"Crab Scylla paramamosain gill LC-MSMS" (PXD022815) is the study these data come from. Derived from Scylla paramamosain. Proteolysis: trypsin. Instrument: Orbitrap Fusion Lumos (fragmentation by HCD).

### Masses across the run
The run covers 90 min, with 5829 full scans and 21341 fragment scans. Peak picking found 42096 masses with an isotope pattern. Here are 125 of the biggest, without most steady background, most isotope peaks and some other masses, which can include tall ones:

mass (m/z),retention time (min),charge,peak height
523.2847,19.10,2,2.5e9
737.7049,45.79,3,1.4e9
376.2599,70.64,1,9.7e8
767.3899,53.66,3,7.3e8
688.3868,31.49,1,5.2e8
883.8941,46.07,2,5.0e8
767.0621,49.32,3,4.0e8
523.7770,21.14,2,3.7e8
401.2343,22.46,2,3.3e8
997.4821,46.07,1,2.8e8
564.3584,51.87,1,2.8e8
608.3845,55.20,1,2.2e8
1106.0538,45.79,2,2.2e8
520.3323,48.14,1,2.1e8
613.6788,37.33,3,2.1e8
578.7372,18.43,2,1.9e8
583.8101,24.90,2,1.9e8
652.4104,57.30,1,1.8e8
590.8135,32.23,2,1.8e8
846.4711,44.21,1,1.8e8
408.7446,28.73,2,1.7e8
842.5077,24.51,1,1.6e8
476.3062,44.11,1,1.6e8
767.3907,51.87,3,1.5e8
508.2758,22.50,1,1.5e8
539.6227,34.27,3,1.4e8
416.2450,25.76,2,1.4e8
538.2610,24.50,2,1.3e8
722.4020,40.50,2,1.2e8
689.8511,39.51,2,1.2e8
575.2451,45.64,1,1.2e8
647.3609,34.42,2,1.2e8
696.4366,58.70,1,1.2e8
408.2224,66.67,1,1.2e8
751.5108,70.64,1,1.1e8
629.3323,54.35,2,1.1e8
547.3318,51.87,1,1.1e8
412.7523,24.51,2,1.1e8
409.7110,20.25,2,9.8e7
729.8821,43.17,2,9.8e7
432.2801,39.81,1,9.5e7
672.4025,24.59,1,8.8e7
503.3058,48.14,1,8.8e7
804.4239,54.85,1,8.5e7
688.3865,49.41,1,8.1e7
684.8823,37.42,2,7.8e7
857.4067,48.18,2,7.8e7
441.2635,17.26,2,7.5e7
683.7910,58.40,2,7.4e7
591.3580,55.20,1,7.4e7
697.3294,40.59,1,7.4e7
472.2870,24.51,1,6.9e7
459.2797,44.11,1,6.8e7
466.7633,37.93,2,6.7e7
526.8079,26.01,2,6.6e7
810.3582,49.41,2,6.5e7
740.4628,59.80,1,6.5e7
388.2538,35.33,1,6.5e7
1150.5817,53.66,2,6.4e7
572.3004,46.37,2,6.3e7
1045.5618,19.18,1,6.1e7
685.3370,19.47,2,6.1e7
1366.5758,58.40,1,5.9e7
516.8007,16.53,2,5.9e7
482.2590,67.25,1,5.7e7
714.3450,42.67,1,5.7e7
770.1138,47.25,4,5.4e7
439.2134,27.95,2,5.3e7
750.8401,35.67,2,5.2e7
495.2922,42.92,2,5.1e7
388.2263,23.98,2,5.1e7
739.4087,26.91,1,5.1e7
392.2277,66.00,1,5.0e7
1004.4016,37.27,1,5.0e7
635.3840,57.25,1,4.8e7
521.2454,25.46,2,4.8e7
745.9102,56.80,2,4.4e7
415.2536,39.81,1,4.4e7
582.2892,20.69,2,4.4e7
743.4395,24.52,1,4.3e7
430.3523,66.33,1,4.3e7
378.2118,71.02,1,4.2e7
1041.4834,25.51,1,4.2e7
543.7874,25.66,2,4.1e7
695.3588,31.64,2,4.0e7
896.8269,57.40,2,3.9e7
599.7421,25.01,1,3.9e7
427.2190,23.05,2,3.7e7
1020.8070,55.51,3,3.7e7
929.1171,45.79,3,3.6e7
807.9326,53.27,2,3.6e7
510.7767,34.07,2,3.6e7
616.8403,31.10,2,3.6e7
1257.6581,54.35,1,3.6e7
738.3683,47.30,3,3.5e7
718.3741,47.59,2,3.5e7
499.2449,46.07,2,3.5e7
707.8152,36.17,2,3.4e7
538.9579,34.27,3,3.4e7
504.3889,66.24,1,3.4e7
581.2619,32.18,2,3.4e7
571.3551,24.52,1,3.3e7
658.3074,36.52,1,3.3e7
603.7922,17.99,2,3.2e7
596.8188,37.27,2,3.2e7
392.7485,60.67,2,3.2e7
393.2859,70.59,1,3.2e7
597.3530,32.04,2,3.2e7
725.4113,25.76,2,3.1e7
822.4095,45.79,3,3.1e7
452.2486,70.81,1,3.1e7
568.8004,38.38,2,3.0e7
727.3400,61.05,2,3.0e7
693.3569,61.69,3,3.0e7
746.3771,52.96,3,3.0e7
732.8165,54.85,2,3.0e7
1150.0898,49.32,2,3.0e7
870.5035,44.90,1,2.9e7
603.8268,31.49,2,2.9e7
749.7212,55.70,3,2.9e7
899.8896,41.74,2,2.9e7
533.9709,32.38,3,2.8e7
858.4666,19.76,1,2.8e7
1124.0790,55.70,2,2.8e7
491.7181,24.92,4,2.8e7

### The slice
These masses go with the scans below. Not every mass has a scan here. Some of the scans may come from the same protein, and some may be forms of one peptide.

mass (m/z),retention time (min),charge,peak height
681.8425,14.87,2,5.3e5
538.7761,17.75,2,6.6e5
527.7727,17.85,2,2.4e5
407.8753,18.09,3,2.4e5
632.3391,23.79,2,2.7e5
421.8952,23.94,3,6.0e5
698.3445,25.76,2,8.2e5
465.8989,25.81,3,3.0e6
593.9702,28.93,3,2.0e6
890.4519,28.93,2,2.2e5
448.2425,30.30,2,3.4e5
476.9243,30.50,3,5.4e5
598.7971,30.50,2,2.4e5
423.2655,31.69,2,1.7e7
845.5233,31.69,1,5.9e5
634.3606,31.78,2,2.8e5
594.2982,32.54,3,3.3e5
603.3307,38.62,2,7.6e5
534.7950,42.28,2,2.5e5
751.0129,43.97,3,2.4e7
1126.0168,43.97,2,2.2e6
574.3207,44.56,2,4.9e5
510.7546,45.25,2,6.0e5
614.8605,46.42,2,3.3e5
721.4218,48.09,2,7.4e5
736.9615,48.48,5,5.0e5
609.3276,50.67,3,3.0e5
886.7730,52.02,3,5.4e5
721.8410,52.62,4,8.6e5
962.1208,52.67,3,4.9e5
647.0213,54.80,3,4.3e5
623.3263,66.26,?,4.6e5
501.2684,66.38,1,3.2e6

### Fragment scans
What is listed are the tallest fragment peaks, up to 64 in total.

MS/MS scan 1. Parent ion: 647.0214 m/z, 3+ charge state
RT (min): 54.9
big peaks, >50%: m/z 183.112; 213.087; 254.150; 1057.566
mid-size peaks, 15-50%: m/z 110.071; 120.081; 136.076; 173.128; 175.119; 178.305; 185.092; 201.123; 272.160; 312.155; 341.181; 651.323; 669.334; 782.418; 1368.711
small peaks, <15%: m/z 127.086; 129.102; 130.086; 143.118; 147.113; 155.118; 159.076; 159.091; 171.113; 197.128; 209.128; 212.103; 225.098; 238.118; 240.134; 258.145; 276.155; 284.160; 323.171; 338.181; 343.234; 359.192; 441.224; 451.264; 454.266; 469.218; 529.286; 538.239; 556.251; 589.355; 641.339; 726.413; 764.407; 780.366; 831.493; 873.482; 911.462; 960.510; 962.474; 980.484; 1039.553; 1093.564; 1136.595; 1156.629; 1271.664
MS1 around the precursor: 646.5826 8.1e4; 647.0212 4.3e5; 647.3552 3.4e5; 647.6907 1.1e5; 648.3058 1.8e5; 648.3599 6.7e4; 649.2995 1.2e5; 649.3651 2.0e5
Hits: {"LSAVTVPDVPSFHSLIEK": "firm"}
Source protein: Hemocyanin subunit 1 (A0A0U1ZVT9)
Interpreted peaks: 213.087 [internal-PD], 254.150 [b_3-H2O], 1057.566 [y_9], 183.112 [b_2-H2O], 173.128 [a_2], 110.071 [Imm-H], 312.155 [internal-VPD], 201.123 [b_2], 185.092 [internal-PS], 669.334 [internal-PSFHSL], 120.081 [Imm-F], 272.160 [b_3], 1368.711 [y_12], 258.145 [y_2-H2O], 129.102 [y_1-H2O], 556.251 [internal-PSFHS], 143.118 [internal-AV-CO], 529.286 [y_9++], 589.355 [y_5], 726.413 [y_6], 469.218 [internal-PSFH], 147.113 [y_1], 171.113 [internal-AV], 1156.629 [y_10], 960.510 [y_8], 284.160 [internal-VPS], 159.076 [internal-SA], 873.482 [y_7], 1039.553 [y_9-H2O], 130.086 [y_1-NH3], 225.098 [internal-HS], 338.181 [internal-HSL], 276.155 [y_2], 197.128 [internal-VP], 451.264 [internal-HSLI], 1271.664 [y_11], 359.192 [internal-SAVT], 454.266 [b_5-H2O]

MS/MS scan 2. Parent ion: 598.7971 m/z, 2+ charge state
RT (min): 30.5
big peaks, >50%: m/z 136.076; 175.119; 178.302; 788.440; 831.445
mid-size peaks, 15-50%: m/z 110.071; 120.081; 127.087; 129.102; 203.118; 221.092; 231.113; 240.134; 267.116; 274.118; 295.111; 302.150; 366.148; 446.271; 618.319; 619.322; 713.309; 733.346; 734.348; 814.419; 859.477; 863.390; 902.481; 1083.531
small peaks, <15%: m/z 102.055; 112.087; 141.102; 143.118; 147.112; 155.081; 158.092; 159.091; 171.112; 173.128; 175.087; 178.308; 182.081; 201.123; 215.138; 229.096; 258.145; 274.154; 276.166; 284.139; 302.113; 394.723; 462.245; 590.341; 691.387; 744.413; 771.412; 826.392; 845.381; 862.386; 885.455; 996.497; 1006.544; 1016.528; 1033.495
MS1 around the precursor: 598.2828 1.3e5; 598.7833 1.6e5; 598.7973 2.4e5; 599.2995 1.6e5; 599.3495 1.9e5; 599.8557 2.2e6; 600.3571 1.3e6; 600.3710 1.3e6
Hits: none found

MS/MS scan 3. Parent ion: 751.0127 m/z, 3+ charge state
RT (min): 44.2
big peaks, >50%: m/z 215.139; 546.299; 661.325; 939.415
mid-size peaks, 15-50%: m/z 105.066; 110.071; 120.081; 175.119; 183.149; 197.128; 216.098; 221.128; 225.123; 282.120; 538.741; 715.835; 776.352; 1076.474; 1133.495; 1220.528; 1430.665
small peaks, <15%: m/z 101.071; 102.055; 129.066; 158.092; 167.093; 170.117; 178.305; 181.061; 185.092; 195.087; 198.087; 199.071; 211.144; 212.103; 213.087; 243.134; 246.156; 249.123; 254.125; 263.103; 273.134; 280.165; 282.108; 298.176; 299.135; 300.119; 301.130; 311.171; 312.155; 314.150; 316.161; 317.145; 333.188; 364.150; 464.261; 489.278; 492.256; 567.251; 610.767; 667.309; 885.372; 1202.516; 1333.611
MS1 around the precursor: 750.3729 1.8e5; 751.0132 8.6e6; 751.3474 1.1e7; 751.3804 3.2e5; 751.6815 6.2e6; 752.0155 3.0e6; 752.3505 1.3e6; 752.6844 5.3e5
Hits: {"ELSQTFDPLSGHYDDGGVSAR": "firm"}
Source protein: Hemocyanin subunit 1 (A0A0U1ZVT9)
Interpreted peaks: 546.299 [y_6], 215.139 [a_2], 939.415 [y_9], 661.325 [y_7], 1220.528 [y_12], 776.352 [y_8], 110.071 [Imm-H], 1133.495 [y_11], 183.149 [internal-PL-CO], 216.098 [internal-SQ], 175.119 [y_1], 1430.665 [y_14], 1076.474 [y_10], 120.081 [Imm-F], 225.123 [b_2-H2O], 282.120 [internal-SGH], 221.128 [internal-TF-CO], 538.741 [y_10++], 715.835 [y_14++], 610.767 [y_12++], 299.135 [internal-SQT-H2O], 213.087 [internal-DP], 211.144 [internal-PL], 195.087 [internal-GH], 243.134 [b_2], 1333.611 [y_13], 492.256 [internal-PLSGH], 298.176 [internal-PLS], 312.155 [b_3-H2O], 316.161 [y_3-NH3], 185.092 [internal-DP-CO], 333.188 [y_3], 263.103 [internal-FD], 364.150 [internal-TFD], 317.145 [internal-SQT], 102.055 [a_1], 667.309 [y_13++], 101.071 [Imm-Q], 198.087 [internal-SQ-H2O], 167.093 [internal-GH-CO], 301.130 [internal-HY], 158.092 [y_1-NH3], 1202.516 [y_12-H2O], 249.123 [internal-TF], 273.134 [internal-HY-CO], 489.278 [y_5], 567.251 [y_11++], 246.156 [y_2], 280.165 [internal-PLS-H2O]

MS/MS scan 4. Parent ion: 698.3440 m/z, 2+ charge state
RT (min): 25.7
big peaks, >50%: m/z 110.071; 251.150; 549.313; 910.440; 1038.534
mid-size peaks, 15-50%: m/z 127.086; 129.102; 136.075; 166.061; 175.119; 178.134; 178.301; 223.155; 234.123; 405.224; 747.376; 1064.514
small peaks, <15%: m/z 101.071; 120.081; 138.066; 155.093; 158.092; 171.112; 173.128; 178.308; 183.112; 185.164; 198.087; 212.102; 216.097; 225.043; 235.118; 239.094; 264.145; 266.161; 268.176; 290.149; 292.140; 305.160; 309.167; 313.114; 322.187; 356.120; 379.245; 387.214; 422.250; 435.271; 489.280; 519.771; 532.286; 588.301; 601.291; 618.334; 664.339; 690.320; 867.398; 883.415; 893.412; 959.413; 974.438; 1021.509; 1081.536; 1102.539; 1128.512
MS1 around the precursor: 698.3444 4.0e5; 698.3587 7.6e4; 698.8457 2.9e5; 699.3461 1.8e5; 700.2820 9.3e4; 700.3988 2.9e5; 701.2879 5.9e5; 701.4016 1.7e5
Hits: {"LHK[Carbamyl]YM[Oxidation]DNIFR": "good"}
Source protein: Hemocyanin subunit 1 (A0A0U1ZVT9)
Interpreted peaks: 910.440 [y_7-CH4SO], 251.150 [b_2], 110.071 [Imm-H], 549.313 [y_4], 175.119 [y_1], 223.155 [a_2], 747.376 [y_6-CH4SO], 136.075 [Imm-Y], 405.224 [b_3-NH3], 974.438 [y_7], 664.339 [y_5], 305.160 [y_2-NH3], 120.081 [Imm-F], 1081.536 [y_8-CH4SO], 322.187 [y_2], 158.092 [y_1-NH3], 422.250 [b_3], 532.286 [y_4-NH3], 435.271 [y_3], 1128.512 [y_8-NH3]

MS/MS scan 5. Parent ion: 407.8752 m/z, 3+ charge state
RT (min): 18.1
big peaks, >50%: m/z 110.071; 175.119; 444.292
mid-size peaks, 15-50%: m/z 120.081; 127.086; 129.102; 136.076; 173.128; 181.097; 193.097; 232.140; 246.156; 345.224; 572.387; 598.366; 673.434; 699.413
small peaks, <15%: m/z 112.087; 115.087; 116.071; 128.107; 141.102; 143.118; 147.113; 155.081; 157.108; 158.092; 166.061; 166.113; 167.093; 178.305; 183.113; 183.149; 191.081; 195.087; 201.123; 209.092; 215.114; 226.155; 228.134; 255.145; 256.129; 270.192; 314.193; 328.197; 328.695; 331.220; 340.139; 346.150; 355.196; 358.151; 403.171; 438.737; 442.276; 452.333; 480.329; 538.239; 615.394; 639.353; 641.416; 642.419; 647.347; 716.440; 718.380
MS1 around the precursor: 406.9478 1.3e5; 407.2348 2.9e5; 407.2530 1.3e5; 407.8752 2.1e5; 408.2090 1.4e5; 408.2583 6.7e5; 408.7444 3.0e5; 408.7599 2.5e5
Hits: {"[Gln->pyro-Glu]-QPHGYPLDRR": "firm"}
Source protein: Hemocyanin subunit 1 (A0A0U1ZVT9)
Interpreted peaks: 110.071 [Imm-H], 175.119 [y_1], 136.076 [Imm-Y], 181.097 [a_2], 158.092 [y_1-NH3], 166.113 [y_2++], 328.695 [y_5++], 191.081 [b_2-H2O], 215.114 [y_3-NH3++], 438.737 [y_7++], 112.087 [Imm-R-NH3], 403.171 [b_4], 314.193 [y_2-NH3], 209.092 [b_2], 157.108 [y_1-H2O], 358.151 [internal-HGY], 346.150 [b_3], 331.220 [y_2], 639.353 [y_5-NH3]

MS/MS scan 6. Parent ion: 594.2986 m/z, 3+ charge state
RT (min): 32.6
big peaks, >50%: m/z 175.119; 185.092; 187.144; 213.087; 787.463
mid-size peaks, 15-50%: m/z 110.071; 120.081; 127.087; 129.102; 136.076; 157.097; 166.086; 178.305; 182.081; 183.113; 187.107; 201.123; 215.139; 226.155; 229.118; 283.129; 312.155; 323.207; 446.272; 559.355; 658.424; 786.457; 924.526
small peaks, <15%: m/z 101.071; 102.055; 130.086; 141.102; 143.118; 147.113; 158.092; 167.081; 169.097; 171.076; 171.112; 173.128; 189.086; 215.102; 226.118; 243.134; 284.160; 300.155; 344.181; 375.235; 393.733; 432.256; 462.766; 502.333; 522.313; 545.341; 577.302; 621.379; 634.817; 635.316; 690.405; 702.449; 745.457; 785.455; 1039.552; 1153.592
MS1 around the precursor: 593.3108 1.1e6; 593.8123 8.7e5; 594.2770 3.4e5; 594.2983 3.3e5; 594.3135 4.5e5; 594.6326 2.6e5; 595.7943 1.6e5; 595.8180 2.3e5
Hits: {"IDVANN[Deamidated]NDHEVLATVR": "good", "IDVAN[Deamidated]NNDHEVLATVR": "speculative"}
Source protein: a variant or close relative of Hemocyanin subunit 1 (A0A0U1ZVT9)
Interpreted peaks (first sequence): 787.463 [y_7], 175.119 [y_1], 110.071 [Imm-H], 201.123 [a_2], 229.118 [b_2], 658.424 [y_6], 924.526 [y_8], 559.355 [y_5], 446.272 [y_4], 1039.552 [y_9], 635.316 [y_11++ isotope], 1153.592 [y_10], 634.817 [y_11++], 462.766 [y_8++], 577.302 [y_10++], 102.055 [Imm-E], 375.235 [y_3], 158.092 [y_1-NH3]

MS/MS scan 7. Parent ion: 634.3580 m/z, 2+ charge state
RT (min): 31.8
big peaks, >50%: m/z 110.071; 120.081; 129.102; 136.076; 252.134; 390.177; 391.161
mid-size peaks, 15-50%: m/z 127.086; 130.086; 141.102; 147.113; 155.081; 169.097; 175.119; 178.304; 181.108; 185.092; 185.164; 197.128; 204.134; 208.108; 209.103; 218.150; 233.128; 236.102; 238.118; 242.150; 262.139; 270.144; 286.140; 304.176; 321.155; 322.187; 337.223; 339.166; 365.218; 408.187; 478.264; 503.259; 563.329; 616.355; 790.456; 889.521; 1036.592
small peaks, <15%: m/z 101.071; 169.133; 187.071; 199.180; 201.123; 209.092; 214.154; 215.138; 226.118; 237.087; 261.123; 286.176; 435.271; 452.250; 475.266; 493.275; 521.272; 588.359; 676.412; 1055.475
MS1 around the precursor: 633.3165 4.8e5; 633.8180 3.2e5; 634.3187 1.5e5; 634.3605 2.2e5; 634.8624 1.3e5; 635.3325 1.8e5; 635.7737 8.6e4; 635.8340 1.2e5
Hits: {"HALLQLNPYAK": "firm"}
Source protein: Large ribosomal subunit protein uL4 C-terminal domain-containing protein (O3P69_004370, A0AAW0UD84)
Interpreted peaks: 110.071 [Imm-H], 136.076 [Imm-Y], 129.102 [y_1-H2O], 209.103 [b_2], 478.264 [y_4], 147.113 [y_1], 563.329 [b_5], 181.108 [a_2], 130.086 [y_1-NH3], 790.456 [b_7], 322.187 [b_3], 218.150 [y_2], 304.176 [b_3-H2O], 435.271 [b_4], 676.412 [b_6], 201.123 [y_2-NH3], 101.071 [Imm-Q]

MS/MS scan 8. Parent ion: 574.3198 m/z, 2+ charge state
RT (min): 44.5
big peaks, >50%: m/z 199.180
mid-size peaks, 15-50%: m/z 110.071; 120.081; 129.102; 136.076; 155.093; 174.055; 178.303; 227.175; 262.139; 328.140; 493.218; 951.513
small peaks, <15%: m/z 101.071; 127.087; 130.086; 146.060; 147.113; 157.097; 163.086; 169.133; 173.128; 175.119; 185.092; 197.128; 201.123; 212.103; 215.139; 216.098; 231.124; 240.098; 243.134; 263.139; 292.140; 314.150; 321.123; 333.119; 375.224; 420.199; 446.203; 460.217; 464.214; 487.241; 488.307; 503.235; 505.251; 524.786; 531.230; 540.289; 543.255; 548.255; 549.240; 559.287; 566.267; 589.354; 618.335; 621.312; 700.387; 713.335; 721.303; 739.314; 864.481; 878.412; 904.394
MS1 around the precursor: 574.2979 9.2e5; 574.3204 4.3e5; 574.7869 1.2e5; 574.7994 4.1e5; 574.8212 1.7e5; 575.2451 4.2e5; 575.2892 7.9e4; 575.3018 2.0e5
Hits: {"VPSFQTLIDK": "firm"}
Source protein: a variant or close relative of Hemocyanin subunit 1 (A0A0U1ZVT9)
Interpreted peaks: 120.081 [Imm-F], 951.513 [y_8], 129.102 [y_1-H2O], 262.139 [y_2], 864.481 [y_7], 169.133 [a_2], 147.113 [y_1], 589.354 [y_5], 375.224 [y_3], 197.128 [b_2], 488.307 [y_4], 559.287 [b_5], 130.086 [y_1-NH3], 524.786 [y_9++], 700.387 [y_6-NH3], 101.071 [Imm-Q]

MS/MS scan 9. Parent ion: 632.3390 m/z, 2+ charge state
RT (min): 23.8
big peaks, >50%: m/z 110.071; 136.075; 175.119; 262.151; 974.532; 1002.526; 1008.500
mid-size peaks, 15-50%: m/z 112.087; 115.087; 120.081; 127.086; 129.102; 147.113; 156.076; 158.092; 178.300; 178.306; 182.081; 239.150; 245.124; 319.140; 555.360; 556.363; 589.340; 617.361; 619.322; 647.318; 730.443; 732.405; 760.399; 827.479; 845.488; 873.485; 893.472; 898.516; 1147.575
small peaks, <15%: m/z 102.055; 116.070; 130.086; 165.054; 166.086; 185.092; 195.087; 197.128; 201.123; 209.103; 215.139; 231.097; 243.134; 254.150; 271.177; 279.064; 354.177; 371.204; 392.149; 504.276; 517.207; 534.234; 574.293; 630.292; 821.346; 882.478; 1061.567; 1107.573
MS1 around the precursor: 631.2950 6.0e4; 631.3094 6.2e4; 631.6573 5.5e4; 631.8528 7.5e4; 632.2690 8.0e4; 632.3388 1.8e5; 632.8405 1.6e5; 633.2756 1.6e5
Hits: {"VRDM[Dioxidation]LILESR": "good"}
Source protein: Hemocyanin subunit 1 (A0A0U1ZVT9)
Interpreted peaks: 175.119 [y_1], 262.151 [y_2], 1002.526 [b_8], 1008.500 [y_8], 974.532 [a_8], 760.399 [b_6], 239.150 [b_2-NH3], 732.405 [a_6], 647.318 [b_5], 158.092 [y_1-NH3], 873.485 [b_7], 845.488 [a_7], 1147.575 [y_9-NH3], 245.124 [y_2-NH3], 893.472 [y_7], 112.087 [Imm-R-NH3], 619.322 [a_5], 730.443 [y_6], 617.361 [y_5], 504.276 [y_4], 630.292 [b_5-NH3], 392.149 [internal-DM[Dioxidation]L], 517.207 [b_4-NH3], 102.055 [Imm-E], 371.204 [b_3], 354.177 [b_3-NH3], 574.293 [y_9-NH3++], 279.064 [internal-DM[Dioxidation]], 534.234 [b_4], 243.134 [internal-LE], 215.139 [internal-LE-CO]

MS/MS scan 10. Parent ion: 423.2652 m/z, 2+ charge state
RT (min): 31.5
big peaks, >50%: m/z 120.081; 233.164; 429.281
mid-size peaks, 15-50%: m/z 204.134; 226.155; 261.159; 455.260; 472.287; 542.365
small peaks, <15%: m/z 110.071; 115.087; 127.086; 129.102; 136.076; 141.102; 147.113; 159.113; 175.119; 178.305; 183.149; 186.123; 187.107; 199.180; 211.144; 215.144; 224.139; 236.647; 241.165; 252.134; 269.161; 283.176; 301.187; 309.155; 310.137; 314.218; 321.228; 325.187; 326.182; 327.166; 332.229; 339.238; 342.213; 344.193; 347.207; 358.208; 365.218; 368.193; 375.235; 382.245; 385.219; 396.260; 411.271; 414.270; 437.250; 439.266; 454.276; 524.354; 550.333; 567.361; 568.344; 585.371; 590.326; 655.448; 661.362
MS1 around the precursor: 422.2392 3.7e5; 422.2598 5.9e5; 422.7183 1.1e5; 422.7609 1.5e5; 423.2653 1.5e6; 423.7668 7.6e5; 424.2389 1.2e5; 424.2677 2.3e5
Hits: {"FLLPK[Carbamyl]GK": "good"}
Source protein: Hemocyanin subunit 1 (A0A0U1ZVT9)
Interpreted peaks: 120.081 [Imm-F], 233.164 [a_2], 472.287 [y_4], 455.260 [y_4-NH3], 261.159 [b_2], 204.134 [y_2], 269.161 [internal-PK[Carbamyl]], 129.102 [y_1-H2O], 585.371 [y_5], 358.208 [y_3-NH3], 568.344 [y_5-NH3], 183.149 [internal-LP-CO], 375.235 [y_3], 211.144 [internal-LP], 382.245 [internal-LPK[Carbamyl]], 186.123 [y_2-H2O], 326.182 [internal-PK[Carbamyl]G], 236.647 [y_4++], 454.276 [y_4-H2O], 147.113 [y_1], 241.165 [internal-PK[Carbamyl]-CO], 439.266 [internal-LPK[Carbamyl]G], 187.107 [y_2-NH3]

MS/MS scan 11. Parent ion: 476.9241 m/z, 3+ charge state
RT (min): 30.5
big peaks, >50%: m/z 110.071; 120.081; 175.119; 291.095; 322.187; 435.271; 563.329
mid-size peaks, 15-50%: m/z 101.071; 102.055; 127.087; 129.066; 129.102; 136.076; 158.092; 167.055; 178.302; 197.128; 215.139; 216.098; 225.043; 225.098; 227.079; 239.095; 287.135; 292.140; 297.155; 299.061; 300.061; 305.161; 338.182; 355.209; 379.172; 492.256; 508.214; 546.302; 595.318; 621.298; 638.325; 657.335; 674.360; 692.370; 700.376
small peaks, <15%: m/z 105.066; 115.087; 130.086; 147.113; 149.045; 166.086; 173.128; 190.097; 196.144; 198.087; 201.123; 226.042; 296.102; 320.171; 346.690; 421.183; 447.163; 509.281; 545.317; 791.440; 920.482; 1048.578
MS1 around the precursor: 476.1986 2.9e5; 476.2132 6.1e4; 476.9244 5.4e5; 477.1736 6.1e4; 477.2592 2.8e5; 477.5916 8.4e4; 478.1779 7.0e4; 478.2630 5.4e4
Hits: {"LSHK[Carbamyl]EVEQIFR": "fair", "[Carbamyl]-LSHKEVEQIFR": "speculative"}
Source protein: EF-hand domain-containing protein (O3P69_012213, A0AAW0TCZ1)
Interpreted peaks (first sequence): 175.119 [y_1], 322.187 [y_2], 120.081 [Imm-F], 563.329 [y_4], 435.271 [y_3], 110.071 [Imm-H], 692.370 [y_5], 305.161 [y_2-NH3], 225.098 [internal-SH], 621.298 [b_5-NH3], 674.360 [y_5-H2O], 102.055 [Imm-E], 338.182 [b_3], 492.256 [b_4-NH3], 638.325 [b_5], 158.092 [y_1-NH3], 101.071 [Imm-Q], 791.440 [y_6], 320.171 [b_3-H2O], 920.482 [y_7], 201.123 [b_2], 346.690 [y_5++], 545.317 [y_4-H2O], 173.128 [a_2], 509.281 [b_4]

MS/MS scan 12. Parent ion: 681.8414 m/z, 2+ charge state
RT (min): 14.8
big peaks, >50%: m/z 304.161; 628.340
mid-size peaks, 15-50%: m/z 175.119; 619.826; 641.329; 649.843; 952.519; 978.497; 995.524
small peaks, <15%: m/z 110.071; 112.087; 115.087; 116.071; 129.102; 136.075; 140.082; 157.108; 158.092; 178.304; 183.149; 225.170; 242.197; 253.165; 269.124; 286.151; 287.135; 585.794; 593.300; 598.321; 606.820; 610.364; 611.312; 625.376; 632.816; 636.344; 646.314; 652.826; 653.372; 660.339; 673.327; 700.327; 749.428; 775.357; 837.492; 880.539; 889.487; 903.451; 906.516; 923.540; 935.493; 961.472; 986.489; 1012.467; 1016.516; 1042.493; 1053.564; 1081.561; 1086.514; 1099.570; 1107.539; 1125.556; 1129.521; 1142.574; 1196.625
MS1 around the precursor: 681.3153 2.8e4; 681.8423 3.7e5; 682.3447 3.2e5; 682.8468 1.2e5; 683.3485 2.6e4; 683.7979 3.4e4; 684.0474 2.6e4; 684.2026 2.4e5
Hits: {"RLM[Oxidation]K[Carbamyl]ELNDER": "speculative", "[Carbamyl]-RLM[Oxidation]KELNDER": "speculative"}
Source protein: Hemocyanin subunit 1 (A0A0U1ZVT9), if the peptide is right
Interpreted peaks (first sequence): 304.161 [y_2], 175.119 [y_1], 995.524 [b_8-CH4SO], 649.843 [parent-CH4SO++], 242.197 [a_2], 646.314 [y_5], 287.135 [y_2-NH3], 112.087 [Imm-R-NH3], 157.108 [y_1-H2O], 286.151 [y_2-H2O], 775.357 [y_6], 158.092 [y_1-NH3], 253.165 [b_2-NH3], 653.372 [b_5-CH4SO], 1042.493 [b_8-NH3], 1142.574 [y_9-CH4SO], 673.327 [parent-NH3++]

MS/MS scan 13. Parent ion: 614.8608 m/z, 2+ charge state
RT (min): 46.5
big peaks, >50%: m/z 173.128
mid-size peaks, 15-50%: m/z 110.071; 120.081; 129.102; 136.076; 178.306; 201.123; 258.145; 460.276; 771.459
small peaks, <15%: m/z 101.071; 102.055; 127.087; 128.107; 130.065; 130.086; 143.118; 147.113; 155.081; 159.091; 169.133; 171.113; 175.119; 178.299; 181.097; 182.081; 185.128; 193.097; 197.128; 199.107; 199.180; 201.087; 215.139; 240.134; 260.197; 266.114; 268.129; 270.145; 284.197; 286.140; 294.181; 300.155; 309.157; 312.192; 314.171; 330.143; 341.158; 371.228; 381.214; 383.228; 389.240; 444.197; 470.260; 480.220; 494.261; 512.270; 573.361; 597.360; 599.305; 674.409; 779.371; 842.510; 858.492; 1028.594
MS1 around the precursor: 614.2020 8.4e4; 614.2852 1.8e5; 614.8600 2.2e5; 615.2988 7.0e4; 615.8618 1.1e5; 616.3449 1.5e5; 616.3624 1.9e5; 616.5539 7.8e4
Hits: {"SLGLSPTIAELK": "firm"}
Source protein: EF-hand domain-containing protein (O3P69_012213, A0AAW0TCZ1)
Interpreted peaks: 173.128 [a_2], 258.145 [b_3], 201.123 [b_2], 771.459 [y_7], 129.102 [y_1-H2O], 460.276 [y_4], 858.492 [y_8], 512.270 [internal-PTIAE], 143.118 [internal-LG-CO], 371.228 [b_4], 171.113 [internal-LG], 260.197 [y_2], 1028.594 [y_10], 147.113 [y_1], 268.129 [internal-SPT-H2O], 199.107 [internal-PT], 181.097 [internal-PT-H2O], 294.181 [internal-PTI-H2O], 215.139 [internal-TI], 383.228 [internal-PTIA], 573.361 [y_5], 312.192 [internal-PTI], 389.240 [y_3], 286.140 [internal-SPT], 314.171 [internal-IAE], 130.086 [y_1-NH3], 201.087 [internal-AE], 185.128 [internal-IA], 674.409 [y_6], 284.197 [internal-LGL], 197.128 [internal-TI-H2O], 102.055 [Imm-E], 240.134 [b_3-H2O]

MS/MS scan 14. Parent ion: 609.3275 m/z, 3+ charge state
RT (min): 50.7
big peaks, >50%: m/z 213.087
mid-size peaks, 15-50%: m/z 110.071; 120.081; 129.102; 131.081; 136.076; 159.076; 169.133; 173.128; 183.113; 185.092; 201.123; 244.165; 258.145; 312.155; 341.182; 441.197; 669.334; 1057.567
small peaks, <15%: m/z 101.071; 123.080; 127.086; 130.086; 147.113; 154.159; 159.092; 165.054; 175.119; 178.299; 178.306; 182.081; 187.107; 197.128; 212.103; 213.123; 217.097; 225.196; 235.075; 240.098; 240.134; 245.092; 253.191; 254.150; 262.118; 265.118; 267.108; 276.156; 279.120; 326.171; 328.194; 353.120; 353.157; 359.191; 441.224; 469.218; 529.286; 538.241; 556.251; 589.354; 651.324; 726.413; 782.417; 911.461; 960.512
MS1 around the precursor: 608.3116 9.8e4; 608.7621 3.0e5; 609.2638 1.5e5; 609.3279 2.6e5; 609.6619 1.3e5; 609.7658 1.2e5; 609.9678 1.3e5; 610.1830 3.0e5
Compared with scan 1, the neutral mass is about 113.08 Da lighter. Shared peaks include scan 1's y_1, y_2, y_5, y_6, y_8, y_9 and y_9++. Moved by the same mass: scan 1's b_3 to 159.076 (b_2 here).
Hits: {"SAVTVPDVPSFHSLIEK": "firm"}
Source protein: Hemocyanin subunit 1 (A0A0U1ZVT9)
Interpreted peaks: 1057.567 [y_9], 120.081 [Imm-F], 110.071 [Imm-H], 341.182 [b_4-H2O], 159.076 [b_2], 131.081 [a_2], 312.155 [internal-VPD], 258.145 [b_3], 129.102 [y_1-H2O], 669.334 [internal-PSFHSL], 147.113 [y_1], 556.251 [internal-PSFHS], 726.413 [y_6], 529.286 [y_9++], 960.512 [y_8], 589.354 [y_5], 130.086 [y_1-NH3], 469.218 [internal-PSFH], 359.191 [b_4], 276.156 [y_2], 240.134 [b_3-H2O]

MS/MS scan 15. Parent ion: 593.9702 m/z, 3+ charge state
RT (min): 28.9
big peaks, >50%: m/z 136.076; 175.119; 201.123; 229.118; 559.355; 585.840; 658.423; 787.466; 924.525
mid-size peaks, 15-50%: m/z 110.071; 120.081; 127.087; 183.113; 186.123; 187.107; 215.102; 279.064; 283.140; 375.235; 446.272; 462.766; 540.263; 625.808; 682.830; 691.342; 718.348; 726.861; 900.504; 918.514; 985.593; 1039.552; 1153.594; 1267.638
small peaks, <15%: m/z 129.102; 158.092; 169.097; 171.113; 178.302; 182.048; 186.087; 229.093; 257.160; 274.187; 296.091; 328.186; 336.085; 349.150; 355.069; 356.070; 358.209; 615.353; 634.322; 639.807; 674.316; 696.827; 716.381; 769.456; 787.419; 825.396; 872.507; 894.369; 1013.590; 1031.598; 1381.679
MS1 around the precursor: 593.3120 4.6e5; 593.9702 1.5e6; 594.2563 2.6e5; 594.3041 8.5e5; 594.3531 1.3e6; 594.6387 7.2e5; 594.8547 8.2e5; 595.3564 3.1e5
Against scan 6, the neutral mass is about 0.99 Da lighter. Recurring here: that scan's y_4, y_5, y_6, y_7, y_8, y_8++, y_9 and y_10. Moved by the same mass, divided by the ion's charge: that scan's y_11++ to 634.322.
Hits: {"IDVANNNDHEVLATVR": "firm"}
Source protein: a variant or close relative of Hemocyanin subunit 1 (A0A0U1ZVT9)
Interpreted peaks: 787.466 [y_7], 658.423 [y_6], 924.525 [y_8], 175.119 [y_1], 229.118 [b_2], 559.355 [y_5], 201.123 [a_2], 446.272 [y_4], 110.071 [Imm-H], 187.107 [internal-DV-CO], 1039.552 [y_9], 462.766 [y_8++], 718.348 [y_13-NH3++], 1153.594 [y_10], 215.102 [internal-DV], 726.861 [y_13++], 375.235 [y_3], 1267.638 [y_11], 682.830 [y_12-NH3++], 691.342 [y_12++], 625.808 [y_11-NH3++], 769.456 [y_7-H2O], 186.087 [internal-AN], 229.093 [internal-NN], 158.092 [y_1-NH3], 171.113 [internal-VA], 634.322 [y_11++], 1381.679 [y_12], 257.160 [y_2-NH3], 274.187 [y_2], 328.186 [b_3], 825.396 [y_15-NH3++], 358.209 [y_3-NH3]

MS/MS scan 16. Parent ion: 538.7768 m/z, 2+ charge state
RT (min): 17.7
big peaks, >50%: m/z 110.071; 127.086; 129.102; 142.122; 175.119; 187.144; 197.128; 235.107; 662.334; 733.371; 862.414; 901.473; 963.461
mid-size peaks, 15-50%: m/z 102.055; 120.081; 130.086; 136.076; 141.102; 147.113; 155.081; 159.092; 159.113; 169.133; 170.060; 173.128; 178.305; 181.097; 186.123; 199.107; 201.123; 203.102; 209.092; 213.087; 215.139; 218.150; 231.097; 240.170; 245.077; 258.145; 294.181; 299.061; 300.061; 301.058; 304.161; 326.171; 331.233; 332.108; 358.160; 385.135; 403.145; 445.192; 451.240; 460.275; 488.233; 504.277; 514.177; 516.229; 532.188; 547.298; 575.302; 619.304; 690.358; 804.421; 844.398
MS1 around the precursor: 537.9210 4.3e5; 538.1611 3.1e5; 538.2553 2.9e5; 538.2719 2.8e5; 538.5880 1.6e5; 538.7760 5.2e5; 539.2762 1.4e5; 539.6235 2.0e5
Hits: {"ITEASDELAK": "firm"}
Source protein: ADP-ribosylation factor (O3P69_005139, A0AAW0UC75)
Interpreted peaks: 733.371 [y_7], 187.144 [a_2], 129.102 [y_1-H2O], 862.414 [y_8], 963.461 [y_9], 197.128 [b_2-H2O], 662.334 [y_6], 147.113 [y_1], 331.233 [y_3], 460.275 [y_4], 332.108 [internal-SDE], 218.150 [y_2], 215.139 [b_2], 403.145 [internal-EASD], 844.398 [y_8-H2O], 130.086 [y_1-NH3], 102.055 [Imm-E], 575.302 [y_5], 326.171 [b_3-H2O], 445.192 [internal-SDEL], 358.160 [internal-DEL], 201.123 [y_2-NH3]

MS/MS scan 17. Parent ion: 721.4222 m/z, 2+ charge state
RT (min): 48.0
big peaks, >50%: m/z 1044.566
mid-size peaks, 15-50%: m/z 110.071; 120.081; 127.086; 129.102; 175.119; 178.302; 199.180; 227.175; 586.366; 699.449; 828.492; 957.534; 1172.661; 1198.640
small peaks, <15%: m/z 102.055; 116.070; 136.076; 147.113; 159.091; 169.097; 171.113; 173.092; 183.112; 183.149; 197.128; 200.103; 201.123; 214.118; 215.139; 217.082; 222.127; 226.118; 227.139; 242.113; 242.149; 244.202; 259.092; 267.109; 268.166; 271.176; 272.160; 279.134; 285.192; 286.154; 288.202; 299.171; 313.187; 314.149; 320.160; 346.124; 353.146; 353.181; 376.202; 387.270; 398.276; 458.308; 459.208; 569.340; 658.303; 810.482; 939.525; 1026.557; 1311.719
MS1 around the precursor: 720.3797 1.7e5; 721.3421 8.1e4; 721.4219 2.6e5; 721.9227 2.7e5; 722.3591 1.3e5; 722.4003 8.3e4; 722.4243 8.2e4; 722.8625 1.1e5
Hits: {"ILK[Carbamyl]SEEIQAVLR": "good"}
Source protein: Large ribosomal subunit protein uL4 C-terminal domain-containing protein (O3P69_004370, A0AAW0UD84)
Interpreted peaks: 1044.566 [y_9], 199.180 [a_2], 699.449 [y_6], 1198.640 [y_10-NH3], 175.119 [y_1], 828.492 [y_7], 957.534 [y_8], 586.366 [y_5], 227.175 [b_2], 346.124 [internal-SEE], 458.308 [y_4], 217.082 [internal-SE], 288.202 [y_2], 271.176 [y_2-NH3], 569.340 [y_5-NH3], 387.270 [y_3], 1026.557 [y_9-H2O], 1311.719 [y_11-NH3], 459.208 [internal-SEEI], 259.092 [internal-EE], 171.113 [internal-AV], 242.149 [internal-IQ], 313.187 [internal-IQA], 810.482 [y_7-H2O], 285.192 [internal-LK[Carbamyl]], 939.525 [y_8-H2O], 102.055 [Imm-E], 200.103 [internal-QA], 398.276 [b_3], 299.171 [internal-QAV]

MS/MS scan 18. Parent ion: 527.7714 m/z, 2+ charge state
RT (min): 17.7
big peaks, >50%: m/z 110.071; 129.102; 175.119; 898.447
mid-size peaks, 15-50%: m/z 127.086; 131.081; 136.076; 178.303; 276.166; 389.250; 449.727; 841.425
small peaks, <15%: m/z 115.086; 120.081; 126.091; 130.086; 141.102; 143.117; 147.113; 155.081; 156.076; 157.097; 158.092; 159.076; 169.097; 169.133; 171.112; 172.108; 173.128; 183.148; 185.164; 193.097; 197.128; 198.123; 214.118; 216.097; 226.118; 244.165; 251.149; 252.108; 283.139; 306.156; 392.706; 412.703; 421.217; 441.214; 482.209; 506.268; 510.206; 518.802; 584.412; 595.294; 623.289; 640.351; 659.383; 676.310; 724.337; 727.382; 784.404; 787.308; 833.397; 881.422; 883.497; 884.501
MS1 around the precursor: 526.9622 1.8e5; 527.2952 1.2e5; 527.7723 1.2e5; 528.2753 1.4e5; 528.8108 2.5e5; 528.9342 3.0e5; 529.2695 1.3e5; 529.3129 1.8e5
Hits: {"[Carbamyl]-LGGGSNHITR": "good"}
Source protein: Hemocyanin subunit 1 (A0A0U1ZVT9)
Interpreted peaks: 898.447 [y_9], 129.102 [a_1], 110.071 [Imm-H], 175.119 [y_1], 449.727 [y_9++], 841.425 [y_8], 389.250 [y_3], 276.166 [y_2], 157.097 [b_1], 421.217 [y_8++], 640.351 [y_5], 881.422 [y_9-NH3], 784.404 [y_7], 158.092 [y_1-NH3], 392.706 [y_7++], 412.703 [y_8-NH3++], 441.214 [y_9-NH3++], 727.382 [y_6], 214.118 [b_2], 251.149 [internal-HI], 252.108 [internal-NH]

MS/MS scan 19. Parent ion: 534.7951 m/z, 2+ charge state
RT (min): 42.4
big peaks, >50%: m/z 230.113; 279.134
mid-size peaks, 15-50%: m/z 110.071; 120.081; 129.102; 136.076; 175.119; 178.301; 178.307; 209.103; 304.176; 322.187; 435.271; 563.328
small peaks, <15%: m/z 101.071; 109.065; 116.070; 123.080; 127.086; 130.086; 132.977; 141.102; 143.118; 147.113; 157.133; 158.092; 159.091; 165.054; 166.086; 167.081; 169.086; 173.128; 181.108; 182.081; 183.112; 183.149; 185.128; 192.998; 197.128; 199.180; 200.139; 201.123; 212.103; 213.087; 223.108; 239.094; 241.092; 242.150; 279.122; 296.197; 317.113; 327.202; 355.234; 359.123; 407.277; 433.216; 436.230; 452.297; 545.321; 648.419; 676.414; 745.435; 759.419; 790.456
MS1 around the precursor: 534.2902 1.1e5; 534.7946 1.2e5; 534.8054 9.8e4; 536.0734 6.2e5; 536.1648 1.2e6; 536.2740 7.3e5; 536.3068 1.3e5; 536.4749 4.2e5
Compared with scan 7, this peptide measures about 199.13 Da lighter. The peaks in common include scan 7's b_2, b_3, b_4, b_5, b_6 and b_7. Shifted by that mass: that scan's y_4 to 279.134 (y_2 here).
Hits: {"HALLQLNPY": "firm"}
Source protein: Large ribosomal subunit protein uL4 C-terminal domain-containing protein (O3P69_004370, A0AAW0UD84)
Interpreted peaks: 279.134 [y_2], 209.103 [b_2], 110.071 [Imm-H], 322.187 [b_3], 563.328 [b_5], 435.271 [b_4], 304.176 [b_3-H2O], 136.076 [Imm-Y], 676.414 [b_6], 101.071 [Imm-Q], 182.081 [y_1], 181.108 [a_2], 407.277 [a_4], 185.128 [internal-AL], 242.150 [internal-LQ], 790.456 [b_7], 355.234 [internal-LLQ], 648.419 [a_6], 545.321 [b_5-H2O], 212.103 [internal-NP], 157.133 [internal-AL-CO]

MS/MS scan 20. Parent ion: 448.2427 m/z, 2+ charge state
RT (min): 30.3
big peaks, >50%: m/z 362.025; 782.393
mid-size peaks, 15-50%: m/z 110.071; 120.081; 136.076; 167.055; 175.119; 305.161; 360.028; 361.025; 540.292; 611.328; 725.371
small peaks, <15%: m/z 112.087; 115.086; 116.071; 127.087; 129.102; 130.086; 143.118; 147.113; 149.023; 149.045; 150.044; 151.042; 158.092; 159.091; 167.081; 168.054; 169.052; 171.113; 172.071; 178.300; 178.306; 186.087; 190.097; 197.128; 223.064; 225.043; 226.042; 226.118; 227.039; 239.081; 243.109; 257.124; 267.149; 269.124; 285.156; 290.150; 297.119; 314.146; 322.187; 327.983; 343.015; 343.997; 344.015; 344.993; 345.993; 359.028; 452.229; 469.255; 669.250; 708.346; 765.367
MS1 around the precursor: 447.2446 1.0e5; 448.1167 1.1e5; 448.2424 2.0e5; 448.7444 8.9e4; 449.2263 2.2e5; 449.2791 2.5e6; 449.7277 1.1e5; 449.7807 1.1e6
Hits: {"IGNAAFFR": "firm"}
Source protein: a variant or close relative of Hemocyanin subunit 1 (A0A0U1ZVT9)
Interpreted peaks: 782.393 [y_7], 175.119 [y_1], 120.081 [Imm-F], 540.292 [y_4], 305.161 [y_2-NH3], 725.371 [y_6], 611.328 [y_5], 469.255 [y_3], 765.367 [y_7-NH3], 158.092 [y_1-NH3], 243.109 [internal-GNA], 171.113 [b_2], 322.187 [y_2], 452.229 [y_3-NH3], 314.146 [internal-GNAA], 143.118 [a_2], 708.346 [y_6-NH3], 112.087 [Imm-R-NH3], 285.156 [b_3], 290.150 [internal-AAF], 257.124 [internal-NAA]

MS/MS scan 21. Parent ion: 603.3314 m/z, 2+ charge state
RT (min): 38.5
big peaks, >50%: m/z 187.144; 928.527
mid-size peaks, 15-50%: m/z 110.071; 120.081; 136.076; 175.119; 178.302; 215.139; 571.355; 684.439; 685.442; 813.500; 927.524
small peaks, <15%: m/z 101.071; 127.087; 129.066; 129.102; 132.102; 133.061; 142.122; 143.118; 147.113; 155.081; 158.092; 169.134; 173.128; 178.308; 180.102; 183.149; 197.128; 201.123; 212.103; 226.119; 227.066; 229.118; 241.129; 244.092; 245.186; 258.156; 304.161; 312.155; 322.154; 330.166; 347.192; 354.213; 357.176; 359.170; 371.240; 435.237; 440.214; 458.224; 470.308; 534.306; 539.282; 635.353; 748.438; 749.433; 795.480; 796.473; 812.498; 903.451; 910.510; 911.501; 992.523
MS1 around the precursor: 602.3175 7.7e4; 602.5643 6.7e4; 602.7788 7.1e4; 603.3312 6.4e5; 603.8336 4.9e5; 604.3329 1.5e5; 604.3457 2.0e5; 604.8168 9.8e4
Hits: {"TLDQLTVIM[Oxidation]R": "firm"}
Source protein: EF-hand domain-containing protein (O3P69_012213, A0AAW0TCZ1)
Interpreted peaks: 187.144 [a_2], 571.355 [y_5-CH4SO], 215.139 [b_2], 175.119 [y_1], 684.439 [y_6-CH4SO], 927.524 [y_8-CH4SO], 812.498 [y_7-CH4SO], 635.353 [y_5], 101.071 [Imm-Q], 371.240 [y_3-CH4SO], 470.308 [y_4-CH4SO], 330.166 [b_3], 435.237 [y_3], 197.128 [b_2-H2O], 158.092 [y_1-NH3], 357.176 [internal-LDQ], 440.214 [b_4-H2O], 748.438 [y_6], 458.224 [b_4], 312.155 [b_3-H2O], 534.306 [y_4], 258.156 [y_2-CH4SO], 322.154 [y_2]

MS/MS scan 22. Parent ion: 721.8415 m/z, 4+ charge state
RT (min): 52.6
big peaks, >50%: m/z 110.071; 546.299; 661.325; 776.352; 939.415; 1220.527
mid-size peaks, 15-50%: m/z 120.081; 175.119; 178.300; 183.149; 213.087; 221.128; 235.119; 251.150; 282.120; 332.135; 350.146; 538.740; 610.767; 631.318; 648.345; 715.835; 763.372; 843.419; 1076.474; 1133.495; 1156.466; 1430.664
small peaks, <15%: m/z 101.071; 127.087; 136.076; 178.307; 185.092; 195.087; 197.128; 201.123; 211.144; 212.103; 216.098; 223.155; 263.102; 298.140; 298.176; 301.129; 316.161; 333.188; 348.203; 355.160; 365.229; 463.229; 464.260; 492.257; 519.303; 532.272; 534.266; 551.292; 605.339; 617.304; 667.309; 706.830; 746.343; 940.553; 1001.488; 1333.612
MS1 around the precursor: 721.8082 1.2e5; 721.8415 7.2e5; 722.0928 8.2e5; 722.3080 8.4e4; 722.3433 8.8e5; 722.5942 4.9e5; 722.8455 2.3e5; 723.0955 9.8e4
Compared with scan 3, the neutral mass is about 633.32 Da heavier. Shared peaks include that scan's y_10++, y_11, y_12, y_12++, y_13, y_13++, y_14 and y_14++.
Hits: {"DPHLK[Carbamyl]ELSQTFDPLSGHYDDGGVSAR": "good"}
Source protein: Hemocyanin subunit 1 (A0A0U1ZVT9)
Interpreted peaks: 939.415 [y_9], 546.299 [y_6], 776.352 [y_8], 1220.527 [y_12], 110.071 [Imm-H], 661.325 [y_7], 715.835 [y_14++], 120.081 [Imm-F], 235.119 [internal-PH], 1133.495 [y_11], 183.149 [internal-PL-CO], 175.119 [y_1], 610.767 [y_12++], 1076.474 [y_10], 251.150 [internal-HL], 538.740 [y_10++], 350.146 [b_3], 648.345 [internal-PHLK[Carbamyl]E], 282.120 [internal-SGH], 332.135 [b_3-H2O], 213.087 [b_2], 1430.664 [y_14], 763.372 [b_6], 348.203 [internal-PHL], 185.092 [a_2], 211.144 [internal-PL], 216.098 [internal-SQ], 1333.612 [y_13], 333.188 [y_3], 746.343 [b_6-NH3], 492.257 [internal-PLSGH], 223.155 [internal-HL-CO], 195.087 [internal-GH], 136.076 [Imm-Y], 463.229 [b_4], 667.309 [y_13++], 298.176 [internal-PLS], 263.102 [internal-FD], 316.161 [y_3-NH3], 101.071 [Imm-Q], 201.123 [internal-LS], 551.292 [internal-HLK[Carbamyl]E], 706.830 [y_14-H2O++], 301.129 [internal-HY], 617.304 [b_5-NH3], 519.303 [internal-PHLK[Carbamyl]]

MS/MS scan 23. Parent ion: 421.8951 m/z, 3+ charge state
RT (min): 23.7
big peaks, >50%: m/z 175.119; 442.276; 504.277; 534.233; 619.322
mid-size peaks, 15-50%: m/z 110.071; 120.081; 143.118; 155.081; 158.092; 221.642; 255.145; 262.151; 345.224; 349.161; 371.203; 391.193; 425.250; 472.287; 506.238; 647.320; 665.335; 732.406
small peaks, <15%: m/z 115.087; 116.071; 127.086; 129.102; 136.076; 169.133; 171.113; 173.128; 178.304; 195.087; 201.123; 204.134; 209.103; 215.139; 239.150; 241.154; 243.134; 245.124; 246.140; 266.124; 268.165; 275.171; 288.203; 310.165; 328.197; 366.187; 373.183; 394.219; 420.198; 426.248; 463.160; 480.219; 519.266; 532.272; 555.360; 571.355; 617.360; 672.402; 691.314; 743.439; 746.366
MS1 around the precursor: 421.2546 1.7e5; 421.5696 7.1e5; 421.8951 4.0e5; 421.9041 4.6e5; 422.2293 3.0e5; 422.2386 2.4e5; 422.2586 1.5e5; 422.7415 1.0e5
The same neutral mass as scan 9, at another charge and at about the same time. Shared peaks include that scan's b_3, b_4, b_5, y_1, y_2, y_4 and y_5.
Hits: {"VRDM[Dioxidation]LILESR": "good"}
Source protein: Hemocyanin subunit 1 (A0A0U1ZVT9)
Interpreted peaks: 619.322 [a_5], 175.119 [y_1], 534.233 [b_4], 504.277 [y_4], 262.151 [y_2], 647.320 [b_5], 391.193 [y_3], 371.203 [b_3], 158.092 [y_1-NH3], 120.081 [b_2-NH3++], 506.238 [a_4], 245.124 [y_2-NH3], 617.360 [y_5], 239.150 [b_2-NH3], 373.183 [y_3-H2O]

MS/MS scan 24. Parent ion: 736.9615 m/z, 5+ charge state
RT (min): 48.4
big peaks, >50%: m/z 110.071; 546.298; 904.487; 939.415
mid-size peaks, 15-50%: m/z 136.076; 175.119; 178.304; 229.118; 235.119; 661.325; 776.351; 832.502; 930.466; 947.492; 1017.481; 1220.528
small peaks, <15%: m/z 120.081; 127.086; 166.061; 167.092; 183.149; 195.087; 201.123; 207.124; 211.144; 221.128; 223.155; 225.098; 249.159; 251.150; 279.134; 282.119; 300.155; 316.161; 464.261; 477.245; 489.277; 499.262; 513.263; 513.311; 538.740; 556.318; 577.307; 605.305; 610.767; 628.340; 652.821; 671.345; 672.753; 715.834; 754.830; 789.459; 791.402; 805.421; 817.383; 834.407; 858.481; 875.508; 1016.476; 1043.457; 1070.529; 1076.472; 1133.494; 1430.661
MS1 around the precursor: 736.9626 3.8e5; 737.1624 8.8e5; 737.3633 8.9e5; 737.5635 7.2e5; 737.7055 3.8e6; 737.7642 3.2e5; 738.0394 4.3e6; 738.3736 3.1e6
Hits: {"IYDK[Carbamyl]IRDPHLEQLSHTFNPLSGHYDDGGVSAR": "speculative", "[Carbamyl]-IYDKIRDPHLEQLSHTFNPLSGHYDDGGVSAR": "speculative"}
Source protein: a variant or close relative of Hemocyanin subunit 1 (A0A0U1ZVT9), if the peptide is right
Interpreted peaks (first sequence): 110.071 [Imm-H], 546.298 [y_6], 939.415 [y_9], 776.351 [y_8], 235.119 [internal-PH], 136.076 [Imm-Y], 661.325 [y_7], 930.466 [b_7-NH3], 947.492 [b_7], 1220.528 [y_12], 175.119 [y_1], 1133.494 [y_11], 249.159 [a_2], 201.123 [internal-LS], 1430.661 [y_14], 195.087 [internal-GH], 183.149 [internal-PL-CO], 207.124 [internal-PH-CO], 120.081 [Imm-F], 715.834 [y_14++], 167.092 [internal-GH-CO], 225.098 [internal-SH], 538.740 [y_10++], 251.150 [internal-HL], 316.161 [y_3-NH3], 223.155 [internal-HL-CO], 605.305 [internal-PHLEQ], 282.119 [internal-SGH], 1076.472 [y_10], 477.245 [internal-PHLE], 610.767 [y_12++], 556.318 [internal-DK[Carbamyl]IR], 489.277 [y_5], 211.144 [internal-PL]

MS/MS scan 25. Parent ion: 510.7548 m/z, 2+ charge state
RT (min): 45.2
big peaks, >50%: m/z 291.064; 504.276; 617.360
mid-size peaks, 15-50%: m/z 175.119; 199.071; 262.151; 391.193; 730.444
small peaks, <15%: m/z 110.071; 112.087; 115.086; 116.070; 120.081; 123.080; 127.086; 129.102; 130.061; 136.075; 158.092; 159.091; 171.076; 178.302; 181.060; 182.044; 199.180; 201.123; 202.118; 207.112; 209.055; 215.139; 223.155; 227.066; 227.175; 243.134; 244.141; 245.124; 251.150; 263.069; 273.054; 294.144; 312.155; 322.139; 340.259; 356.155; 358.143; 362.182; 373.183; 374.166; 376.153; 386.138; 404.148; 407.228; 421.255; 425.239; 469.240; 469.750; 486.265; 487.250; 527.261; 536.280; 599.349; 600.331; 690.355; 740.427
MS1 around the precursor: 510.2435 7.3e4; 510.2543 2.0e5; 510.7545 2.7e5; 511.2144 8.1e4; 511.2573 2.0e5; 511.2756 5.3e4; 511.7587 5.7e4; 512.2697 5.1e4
Relative to scan 9, this peptide measures about 243.17 Da lighter. The peaks in common include that scan's y_1, y_2, y_4, y_5 and y_6. Shifted by that mass: that scan's b_4 to 291.064 (b_2 here), b_5 to 404.148 (b_3 here).
Hits: {"[Formyl]-DM[Oxidation]LILESR": "good"}
Source protein: Hemocyanin subunit 1 (A0A0U1ZVT9)
Interpreted peaks: 291.064 [b_2], 504.276 [y_4], 617.360 [y_5], 262.151 [y_2], 730.444 [y_6], 175.119 [y_1], 391.193 [y_3], 245.124 [y_2-NH3], 273.054 [b_2-H2O], 227.066 [b_2-CH4SO], 158.092 [y_1-NH3], 404.148 [b_3], 376.153 [a_3], 227.175 [internal-LI], 263.069 [a_2], 487.250 [y_4-NH3], 199.180 [internal-LI-CO], 215.139 [internal-LE-CO], 243.134 [internal-LE], 374.166 [y_3-NH3], 386.138 [b_3-H2O], 486.265 [y_4-H2O], 373.183 [y_3-H2O], 112.087 [Imm-R-NH3], 599.349 [y_5-H2O], 600.331 [y_5-NH3], 244.141 [y_2-H2O], 340.259 [internal-LIL]

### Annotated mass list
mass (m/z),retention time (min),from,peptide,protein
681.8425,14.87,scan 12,RLM[Oxidation]K[Carbamyl]ELNDER (only a guess),"Hemocyanin subunit 1 (A0A0U1ZVT9), if the peptide is right"
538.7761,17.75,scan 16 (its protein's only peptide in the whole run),ITEASDELAK,ADP-ribosylation factor (A0AAW0UC75) (rests on one peptide)
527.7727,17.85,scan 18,[Carbamyl]-LGGGSNHITR,Hemocyanin subunit 1 (A0A0U1ZVT9)
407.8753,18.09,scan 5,[Gln->pyro-Glu]-QPHGYPLDRR,Hemocyanin subunit 1 (A0A0U1ZVT9)
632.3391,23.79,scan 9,VRDM[Dioxidation]LILESR,Hemocyanin subunit 1 (A0A0U1ZVT9)
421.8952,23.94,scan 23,VRDM[Dioxidation]LILESR,Hemocyanin subunit 1 (A0A0U1ZVT9)
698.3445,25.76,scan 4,LHK[Carbamyl]YM[Oxidation]DNIFR,Hemocyanin subunit 1 (A0A0U1ZVT9)
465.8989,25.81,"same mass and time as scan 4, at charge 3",LHK[Carbamyl]YM[Oxidation]DNIFR,Hemocyanin subunit 1 (A0A0U1ZVT9)
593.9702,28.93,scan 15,IDVANNNDHEVLATVR,a variant or close relative of Hemocyanin subunit 1 (A0A0U1ZVT9)
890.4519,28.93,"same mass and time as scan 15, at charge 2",IDVANNNDHEVLATVR,a variant or close relative of Hemocyanin subunit 1 (A0A0U1ZVT9)
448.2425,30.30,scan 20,IGNAAFFR,a variant or close relative of Hemocyanin subunit 1 (A0A0U1ZVT9)
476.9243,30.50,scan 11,LSHK[Carbamyl]EVEQIFR (site uncertain),EF-hand domain-containing protein (A0AAW0TCZ1)
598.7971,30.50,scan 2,unassigned,-
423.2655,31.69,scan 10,FLLPK[Carbamyl]GK,Hemocyanin subunit 1 (A0A0U1ZVT9)
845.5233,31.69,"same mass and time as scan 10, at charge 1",FLLPK[Carbamyl]GK,Hemocyanin subunit 1 (A0A0U1ZVT9)
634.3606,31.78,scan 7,HALLQLNPYAK,Large ribosomal subunit protein uL4 C-terminal domain-containing protein (A0AAW0UD84)
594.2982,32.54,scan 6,IDVANN[Deamidated]NDHEVLATVR (site uncertain),a variant or close relative of Hemocyanin subunit 1 (A0A0U1ZVT9)
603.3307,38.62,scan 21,TLDQLTVIM[Oxidation]R,EF-hand domain-containing protein (A0AAW0TCZ1)
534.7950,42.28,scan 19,HALLQLNPY,Large ribosomal subunit protein uL4 C-terminal domain-containing protein (A0AAW0UD84)
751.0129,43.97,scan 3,ELSQTFDPLSGHYDDGGVSAR,Hemocyanin subunit 1 (A0A0U1ZVT9)
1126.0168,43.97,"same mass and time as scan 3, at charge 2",ELSQTFDPLSGHYDDGGVSAR,Hemocyanin subunit 1 (A0A0U1ZVT9)
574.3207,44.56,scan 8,VPSFQTLIDK,a variant or close relative of Hemocyanin subunit 1 (A0A0U1ZVT9)
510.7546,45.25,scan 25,[Formyl]-DM[Oxidation]LILESR,Hemocyanin subunit 1 (A0A0U1ZVT9)
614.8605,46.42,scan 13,SLGLSPTIAELK,EF-hand domain-containing protein (A0AAW0TCZ1)
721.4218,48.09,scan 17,ILK[Carbamyl]SEEIQAVLR,Large ribosomal subunit protein uL4 C-terminal domain-containing protein (A0AAW0UD84)
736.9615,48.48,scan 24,IYDK[Carbamyl]IRDPHLEQLSHTFNPLSGHYDDGGVSAR (only a guess),"a variant or close relative of Hemocyanin subunit 1 (A0A0U1ZVT9), if the peptide is right"
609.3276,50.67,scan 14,SAVTVPDVPSFHSLIEK,Hemocyanin subunit 1 (A0A0U1ZVT9)
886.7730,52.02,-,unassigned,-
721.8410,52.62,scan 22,DPHLK[Carbamyl]ELSQTFDPLSGHYDDGGVSAR,Hemocyanin subunit 1 (A0A0U1ZVT9)
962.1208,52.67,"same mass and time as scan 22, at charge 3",DPHLK[Carbamyl]ELSQTFDPLSGHYDDGGVSAR,Hemocyanin subunit 1 (A0A0U1ZVT9)
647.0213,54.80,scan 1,LSAVTVPDVPSFHSLIEK,Hemocyanin subunit 1 (A0A0U1ZVT9)
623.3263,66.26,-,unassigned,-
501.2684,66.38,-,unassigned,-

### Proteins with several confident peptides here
- Scans 1, 3, 4, 5, 6, 8, 9, 10, 14, 15, 18, 20, 22, 23 and 25: 13 peptides of Hemocyanin subunit 1 (A0A0U1ZVT9) or of its close relatives. Scans 12 and 24 may belong here too.
- Scans 7, 17 and 19: 3 peptides of Large ribosomal subunit protein uL4 C-terminal domain-containing protein (O3P69_004370, A0AAW0UD84). These scans cover residues 249-260 and 280-290 of its 319 residues.
- Scans 11, 13 and 21: 3 peptides of EF-hand domain-containing protein (O3P69_012213, A0AAW0TCZ1). These scans cover residues 28-49 and 112-122 of its 149 residues.